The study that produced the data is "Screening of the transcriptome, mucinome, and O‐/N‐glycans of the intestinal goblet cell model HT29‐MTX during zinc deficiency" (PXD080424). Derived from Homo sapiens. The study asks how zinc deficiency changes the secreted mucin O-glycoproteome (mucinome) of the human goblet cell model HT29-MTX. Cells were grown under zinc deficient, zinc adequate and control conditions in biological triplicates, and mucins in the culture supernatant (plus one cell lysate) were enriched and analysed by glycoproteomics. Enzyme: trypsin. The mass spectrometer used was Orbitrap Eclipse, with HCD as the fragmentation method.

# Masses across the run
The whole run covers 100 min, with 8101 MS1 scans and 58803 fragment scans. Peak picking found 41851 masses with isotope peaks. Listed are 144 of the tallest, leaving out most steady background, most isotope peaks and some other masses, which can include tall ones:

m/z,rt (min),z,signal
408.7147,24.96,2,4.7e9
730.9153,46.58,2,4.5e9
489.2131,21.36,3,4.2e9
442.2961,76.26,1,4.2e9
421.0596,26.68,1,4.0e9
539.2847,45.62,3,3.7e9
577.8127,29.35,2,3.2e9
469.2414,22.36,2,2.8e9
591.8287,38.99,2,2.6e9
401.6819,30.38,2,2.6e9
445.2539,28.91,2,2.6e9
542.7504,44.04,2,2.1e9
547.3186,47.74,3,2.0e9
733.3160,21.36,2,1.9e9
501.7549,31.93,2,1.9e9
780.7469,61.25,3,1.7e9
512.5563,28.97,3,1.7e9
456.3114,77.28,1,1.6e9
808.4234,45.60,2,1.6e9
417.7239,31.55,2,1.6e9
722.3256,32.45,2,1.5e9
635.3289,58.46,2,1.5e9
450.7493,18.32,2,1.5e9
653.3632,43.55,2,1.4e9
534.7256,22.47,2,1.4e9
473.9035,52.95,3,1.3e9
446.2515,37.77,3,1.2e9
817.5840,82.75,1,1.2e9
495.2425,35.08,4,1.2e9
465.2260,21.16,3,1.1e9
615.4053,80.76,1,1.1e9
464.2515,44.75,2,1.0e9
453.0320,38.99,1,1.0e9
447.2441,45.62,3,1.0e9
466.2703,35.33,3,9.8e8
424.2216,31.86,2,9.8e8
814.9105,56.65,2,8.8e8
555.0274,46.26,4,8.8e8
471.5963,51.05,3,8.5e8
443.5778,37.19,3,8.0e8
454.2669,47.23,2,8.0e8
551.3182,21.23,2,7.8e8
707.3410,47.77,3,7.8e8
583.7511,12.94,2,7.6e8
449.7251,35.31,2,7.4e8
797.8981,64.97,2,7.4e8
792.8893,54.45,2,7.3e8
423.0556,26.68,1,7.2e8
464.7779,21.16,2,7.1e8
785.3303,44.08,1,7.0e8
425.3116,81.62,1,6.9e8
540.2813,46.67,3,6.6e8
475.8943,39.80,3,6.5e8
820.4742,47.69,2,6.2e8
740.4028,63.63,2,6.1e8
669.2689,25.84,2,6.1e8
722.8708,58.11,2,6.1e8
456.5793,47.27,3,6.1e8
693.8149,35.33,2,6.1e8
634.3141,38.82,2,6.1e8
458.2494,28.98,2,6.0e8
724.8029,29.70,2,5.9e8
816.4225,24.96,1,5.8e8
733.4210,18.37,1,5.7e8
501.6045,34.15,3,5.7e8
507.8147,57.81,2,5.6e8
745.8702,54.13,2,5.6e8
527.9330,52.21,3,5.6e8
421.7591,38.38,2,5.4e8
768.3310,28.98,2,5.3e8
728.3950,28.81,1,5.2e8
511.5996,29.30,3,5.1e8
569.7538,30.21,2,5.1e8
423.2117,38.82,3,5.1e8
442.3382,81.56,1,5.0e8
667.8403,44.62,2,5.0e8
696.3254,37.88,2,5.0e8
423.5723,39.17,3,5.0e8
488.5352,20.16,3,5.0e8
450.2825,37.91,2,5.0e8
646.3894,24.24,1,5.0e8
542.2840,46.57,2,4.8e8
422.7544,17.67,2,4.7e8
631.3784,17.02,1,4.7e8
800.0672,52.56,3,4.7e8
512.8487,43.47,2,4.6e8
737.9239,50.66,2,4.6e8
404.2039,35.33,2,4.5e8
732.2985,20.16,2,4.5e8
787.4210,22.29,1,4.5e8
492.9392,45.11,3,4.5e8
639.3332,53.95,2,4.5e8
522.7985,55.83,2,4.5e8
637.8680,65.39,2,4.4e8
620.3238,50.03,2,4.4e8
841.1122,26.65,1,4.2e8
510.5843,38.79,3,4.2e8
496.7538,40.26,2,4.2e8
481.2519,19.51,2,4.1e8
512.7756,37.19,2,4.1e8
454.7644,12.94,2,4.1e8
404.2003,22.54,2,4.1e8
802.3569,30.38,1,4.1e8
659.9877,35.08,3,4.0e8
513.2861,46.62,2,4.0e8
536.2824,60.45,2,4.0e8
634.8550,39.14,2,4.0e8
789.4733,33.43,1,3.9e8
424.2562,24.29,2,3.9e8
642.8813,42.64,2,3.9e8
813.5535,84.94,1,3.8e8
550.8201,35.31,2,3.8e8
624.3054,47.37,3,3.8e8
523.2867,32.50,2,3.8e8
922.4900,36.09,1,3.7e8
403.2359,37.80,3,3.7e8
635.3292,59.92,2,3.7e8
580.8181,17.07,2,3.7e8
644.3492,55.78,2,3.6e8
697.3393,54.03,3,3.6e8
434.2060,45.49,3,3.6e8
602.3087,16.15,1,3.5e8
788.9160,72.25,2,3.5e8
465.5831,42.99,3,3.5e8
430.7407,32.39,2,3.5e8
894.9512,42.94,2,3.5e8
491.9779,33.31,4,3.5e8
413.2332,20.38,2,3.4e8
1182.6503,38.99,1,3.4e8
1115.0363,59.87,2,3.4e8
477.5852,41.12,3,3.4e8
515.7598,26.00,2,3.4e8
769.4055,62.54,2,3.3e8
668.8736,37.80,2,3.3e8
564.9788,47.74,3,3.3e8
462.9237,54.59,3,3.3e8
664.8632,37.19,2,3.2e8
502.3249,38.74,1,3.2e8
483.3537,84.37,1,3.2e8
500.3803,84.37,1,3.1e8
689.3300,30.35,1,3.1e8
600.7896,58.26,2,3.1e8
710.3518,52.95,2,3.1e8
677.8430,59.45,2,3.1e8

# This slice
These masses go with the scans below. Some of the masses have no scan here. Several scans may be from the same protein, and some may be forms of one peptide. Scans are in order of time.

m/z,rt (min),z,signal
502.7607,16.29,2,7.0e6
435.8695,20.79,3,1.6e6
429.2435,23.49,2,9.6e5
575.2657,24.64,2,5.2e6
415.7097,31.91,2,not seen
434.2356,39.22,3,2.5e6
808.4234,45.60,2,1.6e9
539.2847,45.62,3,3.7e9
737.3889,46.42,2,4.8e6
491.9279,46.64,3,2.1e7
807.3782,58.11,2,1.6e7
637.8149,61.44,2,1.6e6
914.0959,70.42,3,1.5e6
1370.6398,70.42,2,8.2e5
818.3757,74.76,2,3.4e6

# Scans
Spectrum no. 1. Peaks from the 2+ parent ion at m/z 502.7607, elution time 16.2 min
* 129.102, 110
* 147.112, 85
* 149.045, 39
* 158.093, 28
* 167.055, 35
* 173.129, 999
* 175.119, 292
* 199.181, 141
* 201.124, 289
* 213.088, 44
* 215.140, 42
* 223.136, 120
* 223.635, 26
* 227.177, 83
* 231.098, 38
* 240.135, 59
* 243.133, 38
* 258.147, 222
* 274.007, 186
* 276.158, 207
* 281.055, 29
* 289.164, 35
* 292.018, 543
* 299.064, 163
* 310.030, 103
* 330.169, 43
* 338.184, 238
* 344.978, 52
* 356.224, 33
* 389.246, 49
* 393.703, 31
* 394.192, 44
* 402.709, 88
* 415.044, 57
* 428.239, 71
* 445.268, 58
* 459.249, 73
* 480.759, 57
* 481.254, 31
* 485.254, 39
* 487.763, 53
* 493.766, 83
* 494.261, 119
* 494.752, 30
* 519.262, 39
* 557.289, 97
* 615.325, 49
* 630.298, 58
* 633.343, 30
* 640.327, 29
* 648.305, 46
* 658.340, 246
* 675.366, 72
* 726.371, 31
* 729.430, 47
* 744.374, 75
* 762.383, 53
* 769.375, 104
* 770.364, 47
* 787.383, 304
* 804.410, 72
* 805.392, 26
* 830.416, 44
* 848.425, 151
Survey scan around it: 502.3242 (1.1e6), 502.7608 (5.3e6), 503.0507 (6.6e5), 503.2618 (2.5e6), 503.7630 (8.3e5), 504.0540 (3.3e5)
First choice: SLETENRR 95%
Protein: Keratin, type I cytoskeletal 18 (KRT18, P05783) (or a close relative)
Interpreted peaks: 175.119 = y1; 445.268 = y3; 675.366 = y5; 338.184 = y5²⁺; 804.410 = y6; 402.709 = y6²⁺; 459.249 = y7²⁺; 201.124 = b2; 330.169 = b3; 830.416 = b7; 158.093 = y1-NH3; 428.239 = y3-NH3; 557.289 = y4-NH3; 658.340 = y5-NH3; 787.383 = y6-NH3; 393.703 = y6-H2O²⁺; 394.192 = y6-NH3²⁺; 173.129 = a2; 493.766 = parent-H2O²⁺; 494.261 = parent-NH3²⁺; 213.088 = int. ET-H2O; 231.098 = int. ET

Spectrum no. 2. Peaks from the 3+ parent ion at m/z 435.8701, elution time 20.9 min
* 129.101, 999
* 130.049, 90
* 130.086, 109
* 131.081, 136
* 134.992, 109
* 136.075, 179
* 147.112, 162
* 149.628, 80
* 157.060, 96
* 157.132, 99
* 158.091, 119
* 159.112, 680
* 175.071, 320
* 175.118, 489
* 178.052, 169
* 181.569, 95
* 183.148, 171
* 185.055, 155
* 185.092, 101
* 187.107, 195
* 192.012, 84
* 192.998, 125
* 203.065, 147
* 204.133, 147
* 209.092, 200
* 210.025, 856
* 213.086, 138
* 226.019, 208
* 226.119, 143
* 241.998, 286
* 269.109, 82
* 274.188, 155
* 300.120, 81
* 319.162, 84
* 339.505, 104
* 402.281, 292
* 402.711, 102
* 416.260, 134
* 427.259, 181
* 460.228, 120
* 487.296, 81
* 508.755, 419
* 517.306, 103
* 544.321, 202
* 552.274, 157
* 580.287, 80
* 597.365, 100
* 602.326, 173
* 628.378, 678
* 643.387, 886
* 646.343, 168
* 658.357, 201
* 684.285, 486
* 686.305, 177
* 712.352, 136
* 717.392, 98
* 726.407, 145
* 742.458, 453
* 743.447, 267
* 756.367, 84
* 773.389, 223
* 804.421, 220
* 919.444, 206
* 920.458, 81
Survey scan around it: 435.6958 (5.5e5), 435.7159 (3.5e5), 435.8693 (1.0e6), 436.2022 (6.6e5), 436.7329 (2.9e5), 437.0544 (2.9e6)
First choice: DSSPDSAEDVRK 99%
Protein: Alpha-2-HS-glycoprotein (AHSG, P12763, Bos taurus), a common contaminant
Interpreted peaks: 147.112 = y1; 402.281 = y3; 517.306 = y4; 646.343 = y5; 717.392 = y6; 804.421 = y7; 402.711 = y7²⁺; 919.444 = y8; 460.228 = y8²⁺; 508.755 = y9²⁺; 339.505 = y9³⁺; 552.274 = y10²⁺; 203.065 = b2; 129.101 = y1-H2O; 130.086 = y1-NH3; 185.055 = b2-H2O; 175.071 = a2

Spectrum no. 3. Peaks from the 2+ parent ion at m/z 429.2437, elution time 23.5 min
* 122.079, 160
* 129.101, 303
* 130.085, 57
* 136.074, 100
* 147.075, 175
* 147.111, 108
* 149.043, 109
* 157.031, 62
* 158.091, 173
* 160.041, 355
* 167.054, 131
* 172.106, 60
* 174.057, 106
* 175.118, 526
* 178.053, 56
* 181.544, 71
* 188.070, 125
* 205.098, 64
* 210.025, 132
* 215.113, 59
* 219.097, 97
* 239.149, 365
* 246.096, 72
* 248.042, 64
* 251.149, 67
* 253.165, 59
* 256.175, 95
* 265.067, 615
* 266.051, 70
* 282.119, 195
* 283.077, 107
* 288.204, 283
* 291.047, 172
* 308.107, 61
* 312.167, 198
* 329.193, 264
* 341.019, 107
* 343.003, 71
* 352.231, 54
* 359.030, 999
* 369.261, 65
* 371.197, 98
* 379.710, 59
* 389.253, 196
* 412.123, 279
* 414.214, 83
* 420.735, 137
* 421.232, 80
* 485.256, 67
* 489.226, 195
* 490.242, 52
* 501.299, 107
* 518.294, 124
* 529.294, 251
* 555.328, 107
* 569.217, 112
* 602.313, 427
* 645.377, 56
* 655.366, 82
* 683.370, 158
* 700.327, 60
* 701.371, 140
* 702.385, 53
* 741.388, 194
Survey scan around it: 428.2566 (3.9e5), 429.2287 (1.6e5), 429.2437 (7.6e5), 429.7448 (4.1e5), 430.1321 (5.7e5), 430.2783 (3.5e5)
First choice: VRLC(+57.02)PGR 98%
Protein: Alpha-2-HS-glycoprotein (AHSG, P12763, Bos taurus), a common contaminant
Interpreted peaks: 175.118 = y1; 329.193 = y3; 489.226 = y4; 602.313 = y5; 379.710 = y6²⁺; 256.175 = b2; 369.261 = b3; 529.294 = b4; 683.370 = b6; 158.091 = y1-NH3; 215.113 = y2-NH3; 312.167 = y3-NH3; 741.388 = y6-NH3; 371.197 = y6-NH3²⁺; 239.149 = b2-NH3; 352.231 = b3-NH3; 501.299 = a4; 420.735 = parent-NH3²⁺

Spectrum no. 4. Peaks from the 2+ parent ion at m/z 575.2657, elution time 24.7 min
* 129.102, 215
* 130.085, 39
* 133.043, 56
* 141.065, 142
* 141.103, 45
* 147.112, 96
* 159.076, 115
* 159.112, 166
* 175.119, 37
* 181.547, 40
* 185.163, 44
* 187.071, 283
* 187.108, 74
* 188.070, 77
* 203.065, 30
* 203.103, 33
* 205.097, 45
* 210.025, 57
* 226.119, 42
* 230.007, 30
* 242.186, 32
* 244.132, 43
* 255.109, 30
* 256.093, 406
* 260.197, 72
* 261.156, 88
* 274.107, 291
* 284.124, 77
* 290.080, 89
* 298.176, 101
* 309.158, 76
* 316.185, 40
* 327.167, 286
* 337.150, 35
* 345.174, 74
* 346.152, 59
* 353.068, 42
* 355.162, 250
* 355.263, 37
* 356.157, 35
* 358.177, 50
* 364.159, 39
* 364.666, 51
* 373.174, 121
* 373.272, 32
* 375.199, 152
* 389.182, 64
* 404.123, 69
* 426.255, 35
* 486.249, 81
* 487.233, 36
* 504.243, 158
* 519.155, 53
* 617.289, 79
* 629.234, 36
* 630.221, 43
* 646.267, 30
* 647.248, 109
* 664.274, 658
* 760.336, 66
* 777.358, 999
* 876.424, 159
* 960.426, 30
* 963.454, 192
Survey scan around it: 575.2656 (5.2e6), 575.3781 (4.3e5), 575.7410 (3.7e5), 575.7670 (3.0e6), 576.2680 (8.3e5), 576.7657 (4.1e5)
First choice: no peptide assigned

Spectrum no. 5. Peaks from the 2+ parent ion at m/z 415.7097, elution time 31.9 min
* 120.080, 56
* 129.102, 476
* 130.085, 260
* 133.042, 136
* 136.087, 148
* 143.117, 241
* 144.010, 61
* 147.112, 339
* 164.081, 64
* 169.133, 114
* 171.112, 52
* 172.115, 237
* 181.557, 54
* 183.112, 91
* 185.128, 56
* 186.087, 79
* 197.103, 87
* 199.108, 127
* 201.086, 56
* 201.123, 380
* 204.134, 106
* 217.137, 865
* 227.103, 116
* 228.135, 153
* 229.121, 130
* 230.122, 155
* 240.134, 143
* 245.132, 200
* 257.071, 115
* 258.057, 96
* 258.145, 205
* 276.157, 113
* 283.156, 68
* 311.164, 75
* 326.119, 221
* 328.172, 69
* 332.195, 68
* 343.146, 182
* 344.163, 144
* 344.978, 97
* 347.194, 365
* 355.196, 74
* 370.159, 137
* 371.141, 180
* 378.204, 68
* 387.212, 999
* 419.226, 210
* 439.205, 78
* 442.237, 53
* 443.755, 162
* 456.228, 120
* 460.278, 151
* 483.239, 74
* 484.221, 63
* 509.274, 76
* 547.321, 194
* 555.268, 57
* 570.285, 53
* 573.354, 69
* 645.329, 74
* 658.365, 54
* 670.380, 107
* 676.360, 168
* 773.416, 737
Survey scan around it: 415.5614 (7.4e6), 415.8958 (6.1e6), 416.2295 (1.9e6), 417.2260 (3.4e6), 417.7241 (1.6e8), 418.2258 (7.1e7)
First choice: C(+39.99)NLLAEK 75%
Protein: Alpha-2-HS-glycoprotein (AHSG, P12763, Bos taurus), a common contaminant, if the peptide is right
Interpreted peaks: 147.112 = y1; 276.157 = y2; 347.194 = y3; 460.278 = y4; 573.354 = y5; 258.057 = b2; 371.141 = b3; 484.221 = b4; 555.268 = b5; 129.102 = y1-H2O; 130.085 = y1-NH3; 258.145 = y2-H2O; 670.380 = y6-NH3; 343.146 = a3; 456.228 = a4

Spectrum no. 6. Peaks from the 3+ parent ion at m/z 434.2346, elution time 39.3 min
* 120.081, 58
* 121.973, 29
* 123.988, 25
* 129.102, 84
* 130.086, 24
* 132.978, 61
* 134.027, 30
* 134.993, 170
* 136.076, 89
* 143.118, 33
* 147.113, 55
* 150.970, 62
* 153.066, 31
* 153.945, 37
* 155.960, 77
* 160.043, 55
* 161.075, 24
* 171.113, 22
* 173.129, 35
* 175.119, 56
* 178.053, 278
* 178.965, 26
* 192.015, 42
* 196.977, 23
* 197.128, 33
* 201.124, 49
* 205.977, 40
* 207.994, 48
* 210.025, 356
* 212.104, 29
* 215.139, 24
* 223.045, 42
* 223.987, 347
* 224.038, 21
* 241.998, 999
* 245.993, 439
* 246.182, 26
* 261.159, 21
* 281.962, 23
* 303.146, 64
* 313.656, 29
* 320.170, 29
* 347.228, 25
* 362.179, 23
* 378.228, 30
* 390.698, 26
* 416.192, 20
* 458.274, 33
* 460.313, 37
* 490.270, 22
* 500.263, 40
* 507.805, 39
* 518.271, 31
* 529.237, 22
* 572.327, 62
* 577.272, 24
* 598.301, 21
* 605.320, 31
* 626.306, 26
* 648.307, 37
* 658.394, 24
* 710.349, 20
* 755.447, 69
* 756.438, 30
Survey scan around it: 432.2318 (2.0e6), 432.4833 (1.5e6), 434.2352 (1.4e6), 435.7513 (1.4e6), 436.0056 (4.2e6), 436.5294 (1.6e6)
First choice: not identified

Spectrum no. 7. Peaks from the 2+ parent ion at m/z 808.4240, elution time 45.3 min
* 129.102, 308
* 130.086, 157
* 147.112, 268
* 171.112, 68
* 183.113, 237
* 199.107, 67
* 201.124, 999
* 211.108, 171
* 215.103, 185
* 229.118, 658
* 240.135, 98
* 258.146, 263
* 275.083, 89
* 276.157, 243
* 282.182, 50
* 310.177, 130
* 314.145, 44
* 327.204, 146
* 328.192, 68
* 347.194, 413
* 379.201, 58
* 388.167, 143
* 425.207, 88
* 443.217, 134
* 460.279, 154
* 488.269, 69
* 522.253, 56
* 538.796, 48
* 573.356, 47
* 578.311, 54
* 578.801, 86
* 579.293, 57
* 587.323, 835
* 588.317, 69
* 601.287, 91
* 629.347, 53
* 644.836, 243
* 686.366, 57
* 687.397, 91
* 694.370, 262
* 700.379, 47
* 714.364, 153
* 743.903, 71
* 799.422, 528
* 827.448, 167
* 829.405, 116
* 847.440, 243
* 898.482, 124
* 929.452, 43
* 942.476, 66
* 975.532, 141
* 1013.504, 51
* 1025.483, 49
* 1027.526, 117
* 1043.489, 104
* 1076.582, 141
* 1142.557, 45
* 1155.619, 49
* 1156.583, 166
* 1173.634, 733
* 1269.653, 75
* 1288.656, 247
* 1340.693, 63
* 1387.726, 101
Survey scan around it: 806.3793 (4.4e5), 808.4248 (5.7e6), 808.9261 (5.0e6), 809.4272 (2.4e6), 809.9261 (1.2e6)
First choice: EVVDPTKC(+57.02)NLLAEK 99%
Protein: Alpha-2-HS-glycoprotein (AHSG, P12763, Bos taurus), a common contaminant
Interpreted peaks: 147.112 = y1; 276.157 = y2; 347.194 = y3; 460.279 = y4; 573.356 = y5; 687.397 = y6; 847.440 = y7; 975.532 = y8; 488.269 = y8²⁺; 1076.582 = y9; 538.796 = y9²⁺; 1173.634 = y10; 587.323 = y10²⁺; 1288.656 = y11; 644.836 = y11²⁺; 1387.726 = y12; 694.370 = y12²⁺; 743.903 = y13²⁺; 229.118 = b2; 328.192 = b3; 443.217 = b4; 929.452 = b8; 1043.489 = b9; 522.253 = b9²⁺; 1156.583 = b10; 1269.653 = b11; 1340.693 = b12; 129.102 = y1-H2O; 130.086 = y1-NH3; 258.146 = y2-H2O; 1155.619 = y10-H2O; 578.311 = y10-H2O²⁺; 578.801 = y10-NH3²⁺; 211.108 = b2-H2O; 310.177 = b3-H2O; 425.207 = b4-H2O; 1025.483 = b9-H2O; 201.124 = a2; 799.422 = parent-H2O²⁺; 171.112 = int. PT-CO; 199.107 = int. PT; 215.103 = int. VD; 275.083 = int. C(+57.02)N; 327.204 = int. PTK; 388.167 = int. C(+57.02)NL; 714.364 = int. PTKC(+57.02)NL

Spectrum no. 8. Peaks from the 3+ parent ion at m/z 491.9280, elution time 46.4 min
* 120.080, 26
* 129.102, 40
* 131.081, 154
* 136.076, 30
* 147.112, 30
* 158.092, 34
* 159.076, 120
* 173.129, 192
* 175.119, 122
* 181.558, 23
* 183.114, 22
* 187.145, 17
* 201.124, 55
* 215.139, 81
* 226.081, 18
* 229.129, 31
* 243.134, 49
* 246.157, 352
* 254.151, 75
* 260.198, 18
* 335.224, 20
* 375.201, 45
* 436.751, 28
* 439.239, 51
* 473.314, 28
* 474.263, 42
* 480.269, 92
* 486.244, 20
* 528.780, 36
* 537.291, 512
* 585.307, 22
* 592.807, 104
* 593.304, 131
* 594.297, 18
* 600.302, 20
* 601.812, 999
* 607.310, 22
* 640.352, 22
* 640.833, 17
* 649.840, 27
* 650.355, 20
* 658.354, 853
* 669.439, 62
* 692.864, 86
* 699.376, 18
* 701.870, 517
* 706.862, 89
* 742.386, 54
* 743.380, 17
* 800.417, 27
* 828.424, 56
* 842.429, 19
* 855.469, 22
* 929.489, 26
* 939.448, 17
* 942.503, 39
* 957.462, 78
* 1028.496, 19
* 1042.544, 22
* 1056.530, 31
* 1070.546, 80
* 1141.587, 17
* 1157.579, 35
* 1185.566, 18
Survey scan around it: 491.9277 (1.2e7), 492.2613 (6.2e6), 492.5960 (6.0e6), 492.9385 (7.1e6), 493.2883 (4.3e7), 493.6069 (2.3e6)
First choice: ASLENSLREVEAR 99%
Protein: Keratin, type I cytoskeletal 18 (KRT18, P05783) (or a close relative)
Interpreted peaks: 175.119 = y1; 246.157 = y2; 375.201 = y3; 436.751 = y7²⁺; 480.269 = y8²⁺; 537.291 = y9²⁺; 601.812 = y10²⁺; 658.354 = y11²⁺; 439.239 = y11³⁺; 701.870 = y12²⁺; 159.076 = b2; 158.092 = y1-NH3; 229.129 = y2-NH3; 585.307 = y5-H2O; 742.386 = y6-NH3; 855.469 = y7-NH3; 942.503 = y8-NH3; 528.780 = y9-NH3²⁺; 592.807 = y10-H2O²⁺; 593.304 = y10-NH3²⁺; 649.840 = y11-NH3²⁺; 692.864 = y12-H2O²⁺; 254.151 = b3-H2O; 131.081 = a2; 173.129 = int. SL-CO; 183.114 = int. SL-H2O; 201.124 = int. SL; 215.139 = int. LE-CO; 243.134 = int. LE

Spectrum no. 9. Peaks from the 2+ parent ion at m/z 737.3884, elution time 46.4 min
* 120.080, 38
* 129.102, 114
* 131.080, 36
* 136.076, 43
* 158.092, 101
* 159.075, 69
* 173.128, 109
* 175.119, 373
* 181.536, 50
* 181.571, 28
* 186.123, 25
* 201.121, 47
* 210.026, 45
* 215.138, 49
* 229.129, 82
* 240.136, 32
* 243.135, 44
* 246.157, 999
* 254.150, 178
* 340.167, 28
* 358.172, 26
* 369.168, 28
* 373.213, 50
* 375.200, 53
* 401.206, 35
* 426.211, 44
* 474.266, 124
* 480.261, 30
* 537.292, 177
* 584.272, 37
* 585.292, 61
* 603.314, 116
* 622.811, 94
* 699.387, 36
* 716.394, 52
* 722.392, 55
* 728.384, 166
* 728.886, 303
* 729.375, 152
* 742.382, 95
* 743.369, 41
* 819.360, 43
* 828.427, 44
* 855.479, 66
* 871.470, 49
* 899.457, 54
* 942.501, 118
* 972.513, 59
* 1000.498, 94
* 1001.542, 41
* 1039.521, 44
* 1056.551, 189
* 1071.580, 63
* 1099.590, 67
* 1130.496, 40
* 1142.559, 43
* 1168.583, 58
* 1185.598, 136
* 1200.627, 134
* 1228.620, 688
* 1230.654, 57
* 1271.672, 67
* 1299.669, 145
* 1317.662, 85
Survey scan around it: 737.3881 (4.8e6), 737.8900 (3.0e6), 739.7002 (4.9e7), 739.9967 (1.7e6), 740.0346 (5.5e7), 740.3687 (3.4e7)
Same neutral mass as scan 8, at another charge and at about the same time. Shared peaks include scan 8's b2, y1, y2, y3, y8²⁺ and y9²⁺.
First choice: ASLENSLREVEAR 99%
Protein: Keratin, type I cytoskeletal 18 (KRT18, P05783) (or a close relative)
Interpreted peaks: 175.119 = y1; 246.157 = y2; 375.200 = y3; 474.266 = y4; 603.314 = y5; 480.261 = y8²⁺; 537.292 = y9²⁺; 159.075 = b2; 401.206 = b4; 871.470 = b8; 1000.498 = b9; 1099.590 = b10; 1228.620 = b11; 1299.669 = b12; 158.092 = y1-NH3; 229.129 = y2-NH3; 358.172 = y3-NH3; 585.292 = y5-H2O; 742.382 = y6-NH3; 855.479 = y7-NH3; 942.501 = y8-NH3; 1056.551 = y9-NH3; 1185.598 = y10-NH3; 254.150 = b3-H2O; 584.272 = b6-H2O; 131.080 = a2; 972.513 = a9; 1071.580 = a10; 1200.627 = a11; 1271.672 = a12; 728.384 = parent-H2O²⁺; 728.886 = parent-NH3²⁺; 215.138 = int. LE-CO; 243.135 = int. LE

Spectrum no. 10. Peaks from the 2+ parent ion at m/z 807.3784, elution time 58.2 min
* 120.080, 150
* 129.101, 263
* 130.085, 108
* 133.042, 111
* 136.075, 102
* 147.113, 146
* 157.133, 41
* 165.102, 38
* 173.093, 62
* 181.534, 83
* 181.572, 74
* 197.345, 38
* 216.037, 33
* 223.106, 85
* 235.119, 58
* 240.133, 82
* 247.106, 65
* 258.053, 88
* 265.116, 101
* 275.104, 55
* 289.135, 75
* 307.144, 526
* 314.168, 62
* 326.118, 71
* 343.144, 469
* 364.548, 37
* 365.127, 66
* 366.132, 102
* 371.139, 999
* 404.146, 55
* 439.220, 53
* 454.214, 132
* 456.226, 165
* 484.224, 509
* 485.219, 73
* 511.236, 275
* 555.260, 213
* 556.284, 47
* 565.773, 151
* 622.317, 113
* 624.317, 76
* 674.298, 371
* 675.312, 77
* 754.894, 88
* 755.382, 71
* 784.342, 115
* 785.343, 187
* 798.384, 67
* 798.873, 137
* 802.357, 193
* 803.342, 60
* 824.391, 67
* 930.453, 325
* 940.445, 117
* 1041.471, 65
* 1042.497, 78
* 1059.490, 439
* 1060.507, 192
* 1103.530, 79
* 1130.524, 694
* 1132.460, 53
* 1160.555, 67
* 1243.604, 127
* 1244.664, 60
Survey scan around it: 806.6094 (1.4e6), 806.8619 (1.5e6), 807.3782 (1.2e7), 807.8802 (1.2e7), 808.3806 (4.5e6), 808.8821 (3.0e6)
First choice: C(+57.02)N(-17.03)LLAEKQYGFC(+57.02)K 75%
Protein: Alpha-2-HS-glycoprotein (AHSG, P12763, Bos taurus), a common contaminant, if the peptide is right
Interpreted peaks: 147.113 = y1; 307.144 = y2; 454.214 = y3; 511.236 = y4; 674.298 = y5; 802.357 = y6; 930.453 = y7; 1059.490 = y8; 1130.524 = y9; 565.773 = y9²⁺; 1243.604 = y10; 622.317 = y10²⁺; 258.053 = b2; 371.139 = b3; 484.224 = b4; 555.260 = b5; 940.445 = b8; 1103.530 = b9; 1160.555 = b10; 129.101 = y1-H2O; 130.085 = y1-NH3; 289.135 = y2-H2O; 785.343 = y6-NH3; 1041.471 = y8-H2O; 133.042 = a1; 343.144 = a3; 456.226 = a4; 798.384 = parent-H2O²⁺; 798.873 = parent-NH3²⁺; 365.127 = int. GFC(+57.02); 120.080 = F immonium; 136.075 = Y immonium

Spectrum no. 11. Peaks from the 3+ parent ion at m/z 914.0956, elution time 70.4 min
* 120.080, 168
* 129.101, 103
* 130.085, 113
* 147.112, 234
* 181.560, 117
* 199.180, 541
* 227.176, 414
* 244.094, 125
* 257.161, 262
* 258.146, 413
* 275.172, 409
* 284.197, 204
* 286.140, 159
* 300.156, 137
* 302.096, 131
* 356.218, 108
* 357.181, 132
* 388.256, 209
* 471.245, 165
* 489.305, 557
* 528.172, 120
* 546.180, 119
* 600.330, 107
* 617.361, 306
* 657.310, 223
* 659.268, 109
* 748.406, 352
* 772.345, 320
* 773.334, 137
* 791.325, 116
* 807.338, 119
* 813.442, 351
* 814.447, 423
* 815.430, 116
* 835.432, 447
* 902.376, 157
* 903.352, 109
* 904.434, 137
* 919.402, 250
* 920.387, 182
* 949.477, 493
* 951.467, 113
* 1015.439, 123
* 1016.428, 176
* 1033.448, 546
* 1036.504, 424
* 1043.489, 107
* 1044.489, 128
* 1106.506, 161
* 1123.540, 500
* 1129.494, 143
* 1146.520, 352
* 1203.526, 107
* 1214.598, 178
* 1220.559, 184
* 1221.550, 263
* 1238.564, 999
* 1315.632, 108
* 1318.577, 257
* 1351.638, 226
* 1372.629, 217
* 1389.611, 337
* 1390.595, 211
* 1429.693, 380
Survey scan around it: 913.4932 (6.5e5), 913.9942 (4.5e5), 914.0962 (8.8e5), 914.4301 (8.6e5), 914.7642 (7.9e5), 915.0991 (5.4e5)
First choice: LLEDGEDFNLGDALDSSNSMQTIQK 99%
Protein: Keratin, type I cytoskeletal 18 (KRT18, P05783) (or a close relative)
Interpreted peaks: 147.112 = y1; 275.172 = y2; 388.256 = y3; 489.305 = y4; 617.361 = y5; 748.406 = y6; 835.432 = y7; 949.477 = y8; 1036.504 = y9; 1123.540 = y10; 1238.564 = y11; 1351.638 = y12; 227.176 = b2; 356.218 = b3; 471.245 = b4; 657.310 = b6; 772.345 = b7; 919.402 = b8; 1033.448 = b9; 1146.520 = b10; 1318.577 = b12; 1389.611 = b13; 129.101 = y1-H2O; 130.085 = y1-NH3; 257.161 = y2-H2O; 258.146 = y2-NH3; 600.330 = y5-NH3; 1106.506 = y10-NH3; 1220.559 = y11-H2O; 1221.550 = y11-NH3; 1015.439 = b9-H2O; 1016.428 = b9-NH3; 1129.494 = b10-NH3; 199.180 = a2; 244.094 = int. GDA; 286.140 = int. LGD; 300.156 = int. DAL; 302.096 = int. EDG; 120.080 = F immonium

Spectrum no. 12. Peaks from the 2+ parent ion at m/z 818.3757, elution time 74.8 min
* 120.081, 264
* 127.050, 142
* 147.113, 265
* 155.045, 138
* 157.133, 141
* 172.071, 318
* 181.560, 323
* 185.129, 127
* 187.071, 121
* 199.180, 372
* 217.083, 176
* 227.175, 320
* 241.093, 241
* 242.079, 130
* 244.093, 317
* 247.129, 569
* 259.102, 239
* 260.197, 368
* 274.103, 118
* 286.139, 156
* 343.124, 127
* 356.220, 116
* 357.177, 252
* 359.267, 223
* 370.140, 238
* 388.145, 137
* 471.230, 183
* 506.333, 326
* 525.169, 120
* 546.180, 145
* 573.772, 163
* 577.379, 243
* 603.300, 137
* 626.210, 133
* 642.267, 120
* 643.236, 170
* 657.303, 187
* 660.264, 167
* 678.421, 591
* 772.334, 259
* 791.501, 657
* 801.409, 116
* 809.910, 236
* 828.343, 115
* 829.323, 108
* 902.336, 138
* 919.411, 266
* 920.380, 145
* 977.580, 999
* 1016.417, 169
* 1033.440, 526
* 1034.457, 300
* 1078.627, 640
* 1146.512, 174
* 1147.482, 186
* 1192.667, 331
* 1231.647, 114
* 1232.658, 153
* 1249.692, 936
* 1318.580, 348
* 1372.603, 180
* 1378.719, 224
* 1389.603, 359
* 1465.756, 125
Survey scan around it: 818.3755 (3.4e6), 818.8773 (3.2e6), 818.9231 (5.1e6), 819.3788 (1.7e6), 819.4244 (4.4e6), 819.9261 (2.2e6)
Compared with scan 11, the neutral mass is about 1104.53 Da lighter. Shared peaks include that scan's b3, b6, b7, b8, b9, b10, b12 and b13.
First choice: LLEDGEDFNLGDALD 99%
Protein: Keratin, type I cytoskeletal 18 (KRT18, P05783) (or a close relative)
Interpreted peaks: 247.129 = y2; 603.300 = y6; 227.175 = b2; 356.220 = b3; 657.303 = b6; 772.334 = b7; 919.411 = b8; 1033.440 = b9; 1146.512 = b10; 1318.580 = b12; 1389.603 = b13; 1147.482 = y11-H2O; 1016.417 = b9-NH3; 1372.603 = b13-NH3; 199.180 = a2; 244.093 = int. GDA; 286.139 = int. LGD; 357.177 = int. LGDA; 120.081 = F immonium

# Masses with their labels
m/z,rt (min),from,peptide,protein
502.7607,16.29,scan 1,SLETENRR,KRT18 (or a close relative)
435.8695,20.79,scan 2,DSSPDSAEDVRK,"AHSG of Bos taurus, a contaminant"
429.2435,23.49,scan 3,VRLC(+57.02)PGR,"AHSG of Bos taurus, a contaminant"
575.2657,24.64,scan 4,unlabelled,-
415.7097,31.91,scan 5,C(+39.99)NLLAEK (uncertain),"AHSG of Bos taurus, a contaminant, if the peptide is right"
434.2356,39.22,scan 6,unlabelled,-
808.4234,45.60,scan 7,EVVDPTKC(+57.02)NLLAEK,"AHSG of Bos taurus, a contaminant"
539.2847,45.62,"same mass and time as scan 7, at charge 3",EVVDPTKC(+57.02)NLLAEK,"AHSG of Bos taurus, a contaminant"
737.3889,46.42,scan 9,ASLENSLREVEAR,KRT18 (or a close relative)
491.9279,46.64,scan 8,ASLENSLREVEAR,KRT18 (or a close relative)
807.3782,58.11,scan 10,C(+57.02)N(-17.03)LLAEKQYGFC(+57.02)K (uncertain),"AHSG of Bos taurus, a contaminant, if the peptide is right"
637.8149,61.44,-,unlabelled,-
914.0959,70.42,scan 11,LLEDGEDFNLGDALDSSNSMQTIQK,KRT18 (or a close relative)
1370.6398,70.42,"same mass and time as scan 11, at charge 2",LLEDGEDFNLGDALDSSNSMQTIQK,KRT18 (or a close relative)
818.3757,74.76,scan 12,LLEDGEDFNLGDALD,KRT18 (or a close relative)

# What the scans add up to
- Scans 1, 8, 9, 11 and 12: 4 peptides of Keratin, type I cytoskeletal 18 (KRT18, P05783). These scans cover residues 100-107, 318-330 and 383-407 of its 430 residues.
- Scans 2, 3 and 7: 3 peptides of Alpha-2-HS-glycoprotein (AHSG, P12763, Bos taurus), a common contaminant. These scans cover residues 133-144, 212-225 and 347-353 of its 359 residues. Scans 5 and 10 may belong here too.